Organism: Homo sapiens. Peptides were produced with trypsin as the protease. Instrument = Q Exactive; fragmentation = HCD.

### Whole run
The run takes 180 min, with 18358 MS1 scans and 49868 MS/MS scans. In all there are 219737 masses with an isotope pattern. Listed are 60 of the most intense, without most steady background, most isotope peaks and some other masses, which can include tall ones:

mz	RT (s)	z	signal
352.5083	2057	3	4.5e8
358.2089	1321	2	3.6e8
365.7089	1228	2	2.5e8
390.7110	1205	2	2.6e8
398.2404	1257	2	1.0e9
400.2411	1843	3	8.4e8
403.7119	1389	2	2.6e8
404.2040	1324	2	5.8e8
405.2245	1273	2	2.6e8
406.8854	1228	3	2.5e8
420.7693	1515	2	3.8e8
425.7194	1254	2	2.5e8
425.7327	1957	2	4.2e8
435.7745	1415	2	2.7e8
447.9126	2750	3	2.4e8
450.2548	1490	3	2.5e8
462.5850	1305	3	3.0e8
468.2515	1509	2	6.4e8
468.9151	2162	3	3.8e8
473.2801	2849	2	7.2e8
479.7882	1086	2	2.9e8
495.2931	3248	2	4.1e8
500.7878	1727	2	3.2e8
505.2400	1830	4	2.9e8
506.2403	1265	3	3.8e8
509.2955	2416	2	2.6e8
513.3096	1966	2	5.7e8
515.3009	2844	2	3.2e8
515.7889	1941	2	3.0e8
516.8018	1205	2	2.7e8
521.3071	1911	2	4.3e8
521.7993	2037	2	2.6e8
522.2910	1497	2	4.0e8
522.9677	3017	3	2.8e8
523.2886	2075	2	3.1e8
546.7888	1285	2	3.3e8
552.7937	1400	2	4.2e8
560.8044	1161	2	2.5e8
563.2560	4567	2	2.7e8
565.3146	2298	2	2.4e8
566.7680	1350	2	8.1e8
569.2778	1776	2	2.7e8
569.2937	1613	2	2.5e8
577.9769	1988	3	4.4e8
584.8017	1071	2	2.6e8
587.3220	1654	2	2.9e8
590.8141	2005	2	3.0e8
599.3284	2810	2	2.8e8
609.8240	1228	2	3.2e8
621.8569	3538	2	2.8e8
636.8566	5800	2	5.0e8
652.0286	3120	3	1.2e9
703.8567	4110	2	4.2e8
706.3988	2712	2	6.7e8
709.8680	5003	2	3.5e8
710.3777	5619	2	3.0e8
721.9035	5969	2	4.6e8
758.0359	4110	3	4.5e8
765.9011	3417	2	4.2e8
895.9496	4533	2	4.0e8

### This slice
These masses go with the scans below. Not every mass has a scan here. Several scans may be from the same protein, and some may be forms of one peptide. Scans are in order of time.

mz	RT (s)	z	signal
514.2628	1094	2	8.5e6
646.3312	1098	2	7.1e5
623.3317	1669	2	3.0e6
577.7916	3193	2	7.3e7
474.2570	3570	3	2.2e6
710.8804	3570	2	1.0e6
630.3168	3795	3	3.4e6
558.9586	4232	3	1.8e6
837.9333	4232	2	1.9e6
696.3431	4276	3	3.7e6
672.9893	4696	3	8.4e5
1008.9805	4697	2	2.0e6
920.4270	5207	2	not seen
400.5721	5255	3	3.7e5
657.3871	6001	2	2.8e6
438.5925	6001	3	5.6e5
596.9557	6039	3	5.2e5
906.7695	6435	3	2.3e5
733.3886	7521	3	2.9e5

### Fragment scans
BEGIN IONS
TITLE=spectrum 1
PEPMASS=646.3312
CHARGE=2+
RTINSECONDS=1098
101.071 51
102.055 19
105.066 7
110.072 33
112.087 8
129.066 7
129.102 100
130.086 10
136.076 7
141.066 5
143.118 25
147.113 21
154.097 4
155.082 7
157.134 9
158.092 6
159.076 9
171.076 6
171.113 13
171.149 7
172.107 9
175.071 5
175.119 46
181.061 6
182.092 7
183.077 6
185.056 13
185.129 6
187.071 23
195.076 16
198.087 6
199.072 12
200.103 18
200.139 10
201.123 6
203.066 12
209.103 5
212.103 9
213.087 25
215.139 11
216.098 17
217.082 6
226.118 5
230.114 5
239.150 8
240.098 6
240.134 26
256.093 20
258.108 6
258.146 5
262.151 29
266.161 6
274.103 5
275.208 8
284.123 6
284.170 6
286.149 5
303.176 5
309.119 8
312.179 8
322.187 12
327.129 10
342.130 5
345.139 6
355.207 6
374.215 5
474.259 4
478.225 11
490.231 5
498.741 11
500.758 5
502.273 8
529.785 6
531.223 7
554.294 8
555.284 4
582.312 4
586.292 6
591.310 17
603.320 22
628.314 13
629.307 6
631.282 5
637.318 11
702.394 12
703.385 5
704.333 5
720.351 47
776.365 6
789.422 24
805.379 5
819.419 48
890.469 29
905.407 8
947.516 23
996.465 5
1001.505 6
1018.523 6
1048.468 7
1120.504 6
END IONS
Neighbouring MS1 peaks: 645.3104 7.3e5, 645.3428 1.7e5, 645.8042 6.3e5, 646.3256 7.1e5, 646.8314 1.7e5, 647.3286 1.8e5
ID: ESQKVELSESR - high, 99%
From: DNA replication licensing factor MCM3 (MCM3, P25205)
Annotated peaks: 101.071: imm(Q) | 819.419: y7 | 720.351: y6 | 175.119: y1 | 262.151: y2 | 947.516: y8 | 102.055: a1 | 591.310: y5 | 199.072: b2-18 | 478.225: y4 | 637.318: prec-18(2+) | 327.129: b3-18 | 554.294: b5-18 | 112.087: imm(R-17) | 217.082: b2 | 345.139: b3 | 158.092: y1-17 | 474.259: y8(2+)

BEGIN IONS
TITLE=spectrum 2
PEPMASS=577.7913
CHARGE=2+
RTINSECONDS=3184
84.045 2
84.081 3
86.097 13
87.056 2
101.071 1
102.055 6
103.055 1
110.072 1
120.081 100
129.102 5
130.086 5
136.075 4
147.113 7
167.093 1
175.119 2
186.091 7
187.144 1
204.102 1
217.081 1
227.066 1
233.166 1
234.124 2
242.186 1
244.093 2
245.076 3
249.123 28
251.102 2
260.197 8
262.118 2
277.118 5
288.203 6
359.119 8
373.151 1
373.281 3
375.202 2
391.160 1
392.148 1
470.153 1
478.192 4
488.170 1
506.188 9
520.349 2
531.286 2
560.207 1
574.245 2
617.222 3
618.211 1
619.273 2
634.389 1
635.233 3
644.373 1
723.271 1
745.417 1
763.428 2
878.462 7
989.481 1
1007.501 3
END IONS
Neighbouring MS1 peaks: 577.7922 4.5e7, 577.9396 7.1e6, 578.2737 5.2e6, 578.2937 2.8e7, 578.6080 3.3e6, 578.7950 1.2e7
ID: FEDENFILK - high, 99%
From: Peptidyl-prolyl cis-trans isomerase A (PPIA, P62937)
Annotated peaks: 120.081: imm(F) | 249.123: a2 | 86.097: imm(L/I) | 506.188: int(DENF) | 359.119: int(DEN) | 260.197: y2 | 147.113: y1 | 878.462: y7 | 102.055: imm(E) | 277.118: b2 | 129.102: y1-18 | 130.086: y1-17 | 1007.501: y8 | 373.281: y3 | 245.076: int(ED) | 84.081: imm(K-17) | 617.222: b5-18 | 635.233: b5 | 244.093: int(EN) | 262.118: int(NF) | 520.349: y4 | 84.045: imm(E-18) | 375.202: int(NFI) | 763.428: y6 | 234.124: int(NF-28) | 87.056: imm(N) | 391.160: int(ENF) | 373.151: int(ENF-18) | 227.066: int(ED-18) | 634.389: y5 | 242.186: y2-18 | 745.417: y6-18 | 217.081: int(ED-28) | 392.148: b3

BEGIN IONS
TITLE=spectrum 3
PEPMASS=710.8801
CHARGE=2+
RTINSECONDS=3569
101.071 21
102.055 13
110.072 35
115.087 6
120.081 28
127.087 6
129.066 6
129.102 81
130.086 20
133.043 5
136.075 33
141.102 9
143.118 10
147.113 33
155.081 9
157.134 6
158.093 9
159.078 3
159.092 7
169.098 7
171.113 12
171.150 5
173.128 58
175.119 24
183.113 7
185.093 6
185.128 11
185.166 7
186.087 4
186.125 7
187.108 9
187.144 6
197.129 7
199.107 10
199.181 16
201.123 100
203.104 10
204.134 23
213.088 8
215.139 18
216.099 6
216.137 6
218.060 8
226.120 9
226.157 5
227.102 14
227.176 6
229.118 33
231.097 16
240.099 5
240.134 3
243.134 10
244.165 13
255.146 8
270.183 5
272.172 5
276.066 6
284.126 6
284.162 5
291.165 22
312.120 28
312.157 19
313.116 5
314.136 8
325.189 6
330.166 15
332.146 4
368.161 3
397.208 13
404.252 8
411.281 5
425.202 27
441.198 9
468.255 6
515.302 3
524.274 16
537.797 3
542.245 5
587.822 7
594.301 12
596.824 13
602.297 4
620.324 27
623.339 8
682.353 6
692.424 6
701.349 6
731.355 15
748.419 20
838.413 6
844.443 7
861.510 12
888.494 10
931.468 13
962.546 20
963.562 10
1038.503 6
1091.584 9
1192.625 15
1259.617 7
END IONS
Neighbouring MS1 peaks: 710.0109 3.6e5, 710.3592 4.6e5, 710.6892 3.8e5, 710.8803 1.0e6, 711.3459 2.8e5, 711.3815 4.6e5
ID: DLTETLKSELSGK - high, 99%
From: Annexin A8 (ANXA8, P13928) (or a close relative)
Annotated peaks: 201.123: a2 | 129.102: y1-18 | 229.118: b2 | 147.113: y1 | 620.324: y6 | 204.134: y2 | 291.165: y3 | 962.546: y9 | 748.419: y7 | 130.086: y1-17 | 312.157: b3-18 | 330.166: b3 | 596.824: y11(2+) | 102.055: imm(E) | 861.510: y8 | 441.198: b4-18 | 187.108: y2-17 | 1091.584: y10 | 404.252: y4 | 314.136: int(TET-18) | 186.125: y2-18 | 587.822: y11-18(2+) | 542.245: b5-18 | 332.146: int(TET)

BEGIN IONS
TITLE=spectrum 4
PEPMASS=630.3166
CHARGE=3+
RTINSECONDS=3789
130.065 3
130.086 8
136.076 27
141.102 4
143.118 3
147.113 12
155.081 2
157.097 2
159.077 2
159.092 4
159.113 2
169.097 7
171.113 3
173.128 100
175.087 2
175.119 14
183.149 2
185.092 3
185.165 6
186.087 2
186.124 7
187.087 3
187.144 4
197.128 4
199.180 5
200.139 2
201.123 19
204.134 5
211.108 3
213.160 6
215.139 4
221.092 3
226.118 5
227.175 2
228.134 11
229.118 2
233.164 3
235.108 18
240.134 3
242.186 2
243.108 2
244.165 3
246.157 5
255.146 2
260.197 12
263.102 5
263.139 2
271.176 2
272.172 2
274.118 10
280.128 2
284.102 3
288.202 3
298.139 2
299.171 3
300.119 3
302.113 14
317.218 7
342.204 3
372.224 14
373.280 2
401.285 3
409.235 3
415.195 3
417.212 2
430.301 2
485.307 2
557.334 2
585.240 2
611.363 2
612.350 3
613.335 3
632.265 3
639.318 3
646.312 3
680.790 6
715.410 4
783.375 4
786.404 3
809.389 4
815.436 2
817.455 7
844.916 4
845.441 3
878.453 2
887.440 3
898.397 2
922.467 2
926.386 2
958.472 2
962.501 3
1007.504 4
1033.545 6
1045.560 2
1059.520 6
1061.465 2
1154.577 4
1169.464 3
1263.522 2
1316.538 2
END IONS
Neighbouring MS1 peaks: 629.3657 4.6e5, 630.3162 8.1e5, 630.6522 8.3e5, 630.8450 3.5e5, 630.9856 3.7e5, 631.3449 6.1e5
ID: SIYGEK[Carbamidomethyl]FEDENFILK - low, 40% or [Carbamidomethyl]-SIYGEKFEDENFILK - very low, 25% or SIYGE[Carbamidomethyl]KFEDENFILK - very low, 5%
Localization is not certain.
From: Peptidyl-prolyl cis-trans isomerase A (PPIA, P62937), if the peptide is right
Annotated peaks for the leading candidate: 173.128: a2 | 136.076: imm(Y) | 201.123: b2 | 260.197: y2 | 147.113: y1 | 130.086: y1-17 | 187.144: y3(2+) | 1154.577: y9 | 1007.504: y8 | 844.916: y13(2+) | 878.453: y7 | 373.280: y3 | 242.186: y2-18

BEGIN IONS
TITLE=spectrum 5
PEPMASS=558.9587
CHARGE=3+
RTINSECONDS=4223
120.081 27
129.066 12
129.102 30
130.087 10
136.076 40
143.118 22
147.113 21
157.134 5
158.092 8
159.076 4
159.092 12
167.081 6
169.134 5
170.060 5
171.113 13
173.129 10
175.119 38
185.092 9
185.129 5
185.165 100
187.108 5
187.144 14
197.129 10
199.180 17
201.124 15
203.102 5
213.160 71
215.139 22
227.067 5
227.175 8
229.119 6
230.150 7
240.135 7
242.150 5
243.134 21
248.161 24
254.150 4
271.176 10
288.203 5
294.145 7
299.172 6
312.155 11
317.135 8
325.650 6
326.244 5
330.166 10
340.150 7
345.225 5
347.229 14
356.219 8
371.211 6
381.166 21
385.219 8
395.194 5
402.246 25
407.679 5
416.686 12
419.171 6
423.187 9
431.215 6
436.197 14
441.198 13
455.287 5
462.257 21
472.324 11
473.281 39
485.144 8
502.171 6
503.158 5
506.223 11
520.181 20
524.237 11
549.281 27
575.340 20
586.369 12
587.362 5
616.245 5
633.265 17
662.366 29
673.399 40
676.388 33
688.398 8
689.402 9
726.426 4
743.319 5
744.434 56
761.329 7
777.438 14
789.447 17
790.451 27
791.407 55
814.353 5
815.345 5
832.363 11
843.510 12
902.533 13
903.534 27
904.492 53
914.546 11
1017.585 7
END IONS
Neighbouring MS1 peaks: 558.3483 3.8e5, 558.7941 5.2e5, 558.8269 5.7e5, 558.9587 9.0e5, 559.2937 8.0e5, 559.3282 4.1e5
ID: QC[Carbamidomethyl]SSGLQAVASIAGGIR - high, 99%
From: 3-ketoacyl-CoA thiolase, peroxisomal (ACAA1, P09110)
Annotated peaks: 744.434: y8 | 673.399: y7 | 473.281: y5 | 175.119: y1 | 402.246: y4 | 520.181: b5 | 633.265: b6 | 586.369: y6 | 843.510: y9 | 914.546: y10 | 832.363: b8 | 271.176: y2-17 | 158.092: y1-17 | 385.219: y4-17 | 761.329: b7 | 299.172: int(GLQ) | 502.171: b5-18 | 288.203: y2 | 814.353: b8-18 | 743.319: b7-18 | 242.150: int(AVA) | 815.345: b8-17 | 616.245: b6-17 | 503.158: b5-17 | 345.225: y3 | 726.426: y8-18
Another precursor seems to contribute: VLIEILC[Carbamidomethyl]TR, charge 2, m/z 558.83; its peaks: 213.160: b2 | 326.244: b3 | 436.197: y3 | 455.287: b4 | 549.281: y4 | 662.366: y5 | 791.407: y6 | 904.492: y7

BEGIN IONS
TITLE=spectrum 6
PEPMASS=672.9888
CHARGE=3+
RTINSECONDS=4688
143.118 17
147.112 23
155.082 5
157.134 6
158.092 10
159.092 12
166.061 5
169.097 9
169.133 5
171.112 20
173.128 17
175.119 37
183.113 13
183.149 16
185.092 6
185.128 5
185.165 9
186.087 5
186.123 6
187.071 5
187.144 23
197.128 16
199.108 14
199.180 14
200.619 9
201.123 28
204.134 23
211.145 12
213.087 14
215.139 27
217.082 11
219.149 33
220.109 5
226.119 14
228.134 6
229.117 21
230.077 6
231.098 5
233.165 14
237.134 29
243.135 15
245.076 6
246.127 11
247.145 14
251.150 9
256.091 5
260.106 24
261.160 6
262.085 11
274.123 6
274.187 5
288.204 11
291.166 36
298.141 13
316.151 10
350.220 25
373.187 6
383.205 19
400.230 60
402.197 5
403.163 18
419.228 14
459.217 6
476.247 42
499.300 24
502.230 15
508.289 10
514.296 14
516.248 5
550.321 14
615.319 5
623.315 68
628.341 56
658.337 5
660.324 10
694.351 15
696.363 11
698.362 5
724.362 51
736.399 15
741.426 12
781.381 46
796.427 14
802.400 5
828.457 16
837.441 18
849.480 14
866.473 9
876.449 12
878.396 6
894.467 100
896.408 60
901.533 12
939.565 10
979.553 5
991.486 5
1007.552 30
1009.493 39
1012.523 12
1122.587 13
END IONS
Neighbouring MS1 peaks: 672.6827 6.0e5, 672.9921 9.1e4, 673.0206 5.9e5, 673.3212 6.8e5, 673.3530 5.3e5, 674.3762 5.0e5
ID: VC[Carbamidomethyl]LEITEDGGDSIEVPGAR - high, 99%
From: Serpin B5 (SERPINB5, P36952)
Annotated peaks: 400.230: y4 | 628.341: y6 | 175.119: y1 | 260.106: b2 | 499.300: y5 | 383.205: y4-17 | 828.457: y8 | 502.230: b4 | 741.426: y7 | 158.092: y1-17 | 200.619: y4(2+) | 373.187: b3 | 615.319: b5
Another precursor seems to contribute: VHLSTGELGIIDSAFGQSGK, charge 3, m/z 672.69; its peaks: 147.112: y1 | 204.134: y2 | 237.134: b2 | 291.166: y3 | 350.220: b3 | 419.228: y4 | 476.247: y5 | 623.315: y6 | 694.351: y7 | 724.362: b7 | 781.381: y8 | 837.441: b8 | 894.467: b9 | 896.408: y9 | 1007.552: b10 | 1009.493: y10

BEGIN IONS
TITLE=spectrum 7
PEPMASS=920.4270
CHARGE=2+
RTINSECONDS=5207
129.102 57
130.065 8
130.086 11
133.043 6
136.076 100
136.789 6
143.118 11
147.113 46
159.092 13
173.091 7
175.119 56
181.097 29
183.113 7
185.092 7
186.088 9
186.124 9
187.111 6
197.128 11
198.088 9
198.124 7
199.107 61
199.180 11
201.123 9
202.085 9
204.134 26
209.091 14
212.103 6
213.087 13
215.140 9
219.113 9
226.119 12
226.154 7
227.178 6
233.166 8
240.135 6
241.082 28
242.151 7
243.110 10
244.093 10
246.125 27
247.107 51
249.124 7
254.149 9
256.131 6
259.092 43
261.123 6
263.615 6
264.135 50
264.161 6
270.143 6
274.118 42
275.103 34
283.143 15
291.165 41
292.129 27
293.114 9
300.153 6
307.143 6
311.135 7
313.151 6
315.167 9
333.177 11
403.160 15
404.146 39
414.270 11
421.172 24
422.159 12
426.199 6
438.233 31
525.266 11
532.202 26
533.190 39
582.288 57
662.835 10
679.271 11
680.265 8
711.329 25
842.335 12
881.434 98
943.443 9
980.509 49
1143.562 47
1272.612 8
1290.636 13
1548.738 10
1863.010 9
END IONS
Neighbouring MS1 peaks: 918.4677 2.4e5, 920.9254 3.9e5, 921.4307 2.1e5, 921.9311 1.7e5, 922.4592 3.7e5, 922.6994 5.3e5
ID: QYEEFYVGLEGSFGSK - high, 98%
From: DNA replication licensing factor MCM3 (MCM3, P25205)
Annotated peaks: 136.076: imm(Y) | 881.434: y9 | 129.102: y1-18 | 582.288: y6 | 264.135: a2 | 980.509: y10 | 1143.562: y11 | 147.113: y1 | 259.092: int(EE) | 274.118: b2-18 | 291.165: y3 | 404.146: b3-17 | 533.190: b4-17 | 275.103: b2-17 | 438.233: y4 | 241.082: int(EE-18) | 292.129: b2 | 532.202: b4-18 | 711.329: y7 | 421.172: b3 | 403.160: b3-18 | 1290.636: y12 | 842.335: b6-18 | 679.271: b5-18 | 130.086: y1-17 | 525.266: y5 | 293.114: int(YE) | 300.153: int(GLE)

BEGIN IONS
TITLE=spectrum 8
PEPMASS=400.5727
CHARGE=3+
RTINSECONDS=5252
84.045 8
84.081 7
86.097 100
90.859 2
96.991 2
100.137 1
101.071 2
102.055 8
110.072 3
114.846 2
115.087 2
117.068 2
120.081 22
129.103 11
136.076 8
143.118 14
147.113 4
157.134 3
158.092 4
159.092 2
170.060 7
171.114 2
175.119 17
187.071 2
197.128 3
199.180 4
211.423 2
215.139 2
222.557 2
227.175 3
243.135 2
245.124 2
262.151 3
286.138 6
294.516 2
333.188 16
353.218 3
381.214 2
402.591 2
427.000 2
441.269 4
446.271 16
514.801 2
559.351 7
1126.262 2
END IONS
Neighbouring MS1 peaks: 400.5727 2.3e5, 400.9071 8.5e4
ID: EGVIIEILASR - high, 99%
From: Annexin A8 (ANXA8, P13928) (or a close relative)
Annotated peaks: 86.097: imm(L/I) | 175.119: y1 | 446.271: y4 | 333.188: y3 | 102.055: a1 | 84.045: imm(E-18) | 559.351: y5 | 286.138: b3 | 199.180: int(II-28) | 158.092: y1-17 | 227.175: int(II) | 262.151: y2 | 215.139: int(IE-28) | 245.124: y2-17 | 187.071: b2 | 381.214: b4-18 | 243.135: int(IE)

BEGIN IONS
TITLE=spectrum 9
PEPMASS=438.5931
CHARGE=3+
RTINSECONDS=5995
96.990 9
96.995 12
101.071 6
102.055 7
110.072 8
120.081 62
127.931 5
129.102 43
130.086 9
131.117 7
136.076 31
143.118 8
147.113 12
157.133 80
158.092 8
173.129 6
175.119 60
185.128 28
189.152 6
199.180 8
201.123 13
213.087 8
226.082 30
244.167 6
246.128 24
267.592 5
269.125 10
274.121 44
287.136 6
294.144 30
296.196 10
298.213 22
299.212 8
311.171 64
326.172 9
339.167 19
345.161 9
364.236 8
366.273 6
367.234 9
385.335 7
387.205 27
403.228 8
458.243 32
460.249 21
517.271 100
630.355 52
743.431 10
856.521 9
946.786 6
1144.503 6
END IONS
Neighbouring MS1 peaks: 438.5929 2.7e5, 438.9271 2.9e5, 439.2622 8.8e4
ID: AILC[Carbamidomethyl]LLLGGVER - high, 99%
From: DNA replication licensing factor MCM3 (MCM3, P25205)
Annotated peaks: 517.271: y5 | 157.133: a2 | 175.119: y1 | 630.355: y6 | 274.121: int(LC[Carbamidomethyl]) | 458.243: b4 | 185.128: b2 | 387.205: int(ILC[Carbamidomethyl]) | 246.128: int(LC[Carbamidomethyl]-28) | 298.213: b3 | 460.249: y4 | 743.431: y7 | 856.521: y8 | 158.092: y1-17 | 403.228: y3 | 102.055: imm(E) | 287.136: y2-17

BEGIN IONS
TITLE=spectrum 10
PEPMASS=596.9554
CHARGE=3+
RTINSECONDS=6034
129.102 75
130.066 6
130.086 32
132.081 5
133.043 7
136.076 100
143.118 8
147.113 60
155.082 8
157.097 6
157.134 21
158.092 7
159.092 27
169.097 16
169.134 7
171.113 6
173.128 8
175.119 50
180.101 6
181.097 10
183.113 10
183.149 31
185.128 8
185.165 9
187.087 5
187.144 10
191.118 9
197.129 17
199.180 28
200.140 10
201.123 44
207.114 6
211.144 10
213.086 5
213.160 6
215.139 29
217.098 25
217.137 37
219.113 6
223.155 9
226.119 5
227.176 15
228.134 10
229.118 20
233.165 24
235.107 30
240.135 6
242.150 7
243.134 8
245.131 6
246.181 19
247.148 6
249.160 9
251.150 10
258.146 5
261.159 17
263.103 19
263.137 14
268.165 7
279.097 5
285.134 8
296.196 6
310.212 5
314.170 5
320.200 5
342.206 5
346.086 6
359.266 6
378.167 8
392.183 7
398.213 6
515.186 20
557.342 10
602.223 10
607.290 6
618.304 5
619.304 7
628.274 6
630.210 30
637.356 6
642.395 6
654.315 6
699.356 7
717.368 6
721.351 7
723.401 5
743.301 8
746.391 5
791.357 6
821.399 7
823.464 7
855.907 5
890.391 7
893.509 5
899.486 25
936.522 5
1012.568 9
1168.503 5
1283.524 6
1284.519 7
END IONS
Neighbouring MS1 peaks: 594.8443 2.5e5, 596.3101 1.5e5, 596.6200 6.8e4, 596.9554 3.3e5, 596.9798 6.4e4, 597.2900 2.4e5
ID: FDDDFHIYVYDLVK - high, 99%
From: Spindlin-1 (SPIN1, Q9Y657) (or a close relative)
Annotated peaks: 136.076: imm(Y) | 129.102: y1-18 | 147.113: y1 | 130.086: y1-17 | 235.107: a2 | 899.486: y7 | 515.186: int(DDFH) | 246.181: y2 | 263.103: b2 | 1012.568: y8 | 378.167: int(VYD) | 821.399: y13(2+) | 392.183: int(YDL) | 637.356: y5 | 359.266: y3 | 346.086: int(DDD)

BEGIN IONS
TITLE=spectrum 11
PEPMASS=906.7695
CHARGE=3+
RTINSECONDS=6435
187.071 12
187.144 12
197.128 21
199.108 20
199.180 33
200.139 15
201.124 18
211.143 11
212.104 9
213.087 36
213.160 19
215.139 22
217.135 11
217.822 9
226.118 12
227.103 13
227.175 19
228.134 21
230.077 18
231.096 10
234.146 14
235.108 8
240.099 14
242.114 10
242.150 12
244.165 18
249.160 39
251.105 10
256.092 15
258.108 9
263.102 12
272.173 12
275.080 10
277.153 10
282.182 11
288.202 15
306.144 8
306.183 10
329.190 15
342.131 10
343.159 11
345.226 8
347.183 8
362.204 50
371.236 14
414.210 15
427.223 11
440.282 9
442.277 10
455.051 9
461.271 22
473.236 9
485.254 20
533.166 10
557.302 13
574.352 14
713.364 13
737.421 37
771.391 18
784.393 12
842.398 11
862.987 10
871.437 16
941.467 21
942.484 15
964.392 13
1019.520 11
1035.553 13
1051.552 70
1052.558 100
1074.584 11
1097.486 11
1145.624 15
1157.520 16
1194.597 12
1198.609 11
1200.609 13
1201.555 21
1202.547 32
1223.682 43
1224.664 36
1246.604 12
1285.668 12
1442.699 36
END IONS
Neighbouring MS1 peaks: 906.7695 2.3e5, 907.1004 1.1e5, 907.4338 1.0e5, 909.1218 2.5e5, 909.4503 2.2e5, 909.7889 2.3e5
ID: DGTFDNIYLHVQISNESAIDFYR picked at isotope +1 - fairly high, 85%
From: N-alpha-acetyltransferase 50 (NAA50, Q9GZZ1)
Annotated peaks: 1442.699: y12 | 1201.555: y10 | 485.254: y3 | 771.391: y13(2+) | 871.437: y7 | 256.092: b3-18 | 713.364: y5 | 1097.486: y9-17

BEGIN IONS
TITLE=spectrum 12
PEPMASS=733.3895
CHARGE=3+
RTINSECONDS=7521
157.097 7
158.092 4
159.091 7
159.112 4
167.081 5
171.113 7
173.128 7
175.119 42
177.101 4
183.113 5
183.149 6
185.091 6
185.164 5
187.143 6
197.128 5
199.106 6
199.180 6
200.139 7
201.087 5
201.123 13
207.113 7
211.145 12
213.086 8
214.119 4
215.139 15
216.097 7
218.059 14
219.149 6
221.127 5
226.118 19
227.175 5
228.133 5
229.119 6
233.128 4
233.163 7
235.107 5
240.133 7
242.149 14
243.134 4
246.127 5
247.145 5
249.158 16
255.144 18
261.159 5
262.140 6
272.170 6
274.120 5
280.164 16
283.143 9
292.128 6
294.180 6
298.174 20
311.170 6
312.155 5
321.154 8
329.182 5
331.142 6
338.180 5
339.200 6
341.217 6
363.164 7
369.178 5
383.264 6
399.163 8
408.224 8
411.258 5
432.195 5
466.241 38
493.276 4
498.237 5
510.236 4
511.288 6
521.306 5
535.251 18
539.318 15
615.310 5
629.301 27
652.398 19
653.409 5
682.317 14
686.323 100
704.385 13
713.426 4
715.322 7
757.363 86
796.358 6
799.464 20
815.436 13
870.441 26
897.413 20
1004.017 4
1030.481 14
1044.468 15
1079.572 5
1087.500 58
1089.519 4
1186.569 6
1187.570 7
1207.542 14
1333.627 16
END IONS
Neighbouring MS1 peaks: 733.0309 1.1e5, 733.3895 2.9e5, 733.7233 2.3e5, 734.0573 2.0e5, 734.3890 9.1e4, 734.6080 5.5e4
ID: GGVPSLIAGLFVGC[Carbamidomethyl]LAGYGAYR - high, 99%
From: Transmembrane protein 14A (TMEM14A, Q9Y6G1)
Annotated peaks: 686.323: y6 | 757.363: y7 | 1087.500: y10 | 175.119: y1 | 466.241: y4 | 629.301: y5 | 870.441: y8 | 298.174: int(PSL) | 1333.627: y12 | 280.164: int(PSL-18) | 539.318: int(PSLIAG) | 242.149: int(IAG) | 1030.481: y9 | 321.154: y2-17 | 1187.570: y11 M+1 | 511.288: b6 | 1186.569: y11 | 311.170: b4 | 331.142: int(GC[Carbamidomethyl]L) | 292.128: int(AGY) | 411.258: int(PSLI) | 338.180: y2 | 493.276: b6-18 | 158.092: y1-17 | 214.119: b3

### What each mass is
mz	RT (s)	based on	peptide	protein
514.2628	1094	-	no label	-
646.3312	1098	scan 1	ESQKVELSESR	MCM3
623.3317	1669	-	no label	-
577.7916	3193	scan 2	FEDENFILK	PPIA
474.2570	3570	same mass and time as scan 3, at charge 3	DLTETLKSELSGK	ANXA8 (or a close relative)
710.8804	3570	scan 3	DLTETLKSELSGK	ANXA8 (or a close relative)
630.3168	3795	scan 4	SIYGEK[Carbamidomethyl]FEDENFILK (only a guess)	PPIA, if the peptide is right
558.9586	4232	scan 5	QC[Carbamidomethyl]SSGLQAVASIAGGIR	ACAA1
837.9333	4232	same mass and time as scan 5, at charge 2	QC[Carbamidomethyl]SSGLQAVASIAGGIR	ACAA1
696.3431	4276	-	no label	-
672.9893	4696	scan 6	VC[Carbamidomethyl]LEITEDGGDSIEVPGAR	SERPINB5
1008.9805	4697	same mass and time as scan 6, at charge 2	VC[Carbamidomethyl]LEITEDGGDSIEVPGAR	SERPINB5
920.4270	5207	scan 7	QYEEFYVGLEGSFGSK	MCM3
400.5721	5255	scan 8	EGVIIEILASR	ANXA8 (or a close relative)
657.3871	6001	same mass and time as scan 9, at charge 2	AILC[Carbamidomethyl]LLLGGVER	MCM3
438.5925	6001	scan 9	AILC[Carbamidomethyl]LLLGGVER	MCM3
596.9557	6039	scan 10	FDDDFHIYVYDLVK	SPIN1 (or a close relative)
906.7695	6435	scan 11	DGTFDNIYLHVQISNESAIDFYR picked at isotope +1	NAA50
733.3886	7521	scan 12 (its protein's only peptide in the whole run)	GGVPSLIAGLFVGC[Carbamidomethyl]LAGYGAYR	TMEM14A (rests on one peptide)

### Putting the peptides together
- Scans 1, 7 and 9: 3 peptides of DNA replication licensing factor MCM3 (MCM3, P25205). These scans cover residues 94-109, 316-327 and 733-743 of its 808 residues.
- Scans 3 and 8: 2 peptides of Annexin A8 (ANXA8, P13928). These scans cover residues 70-82 and 113-123 of its 327 residues. Each could also come from a close relative.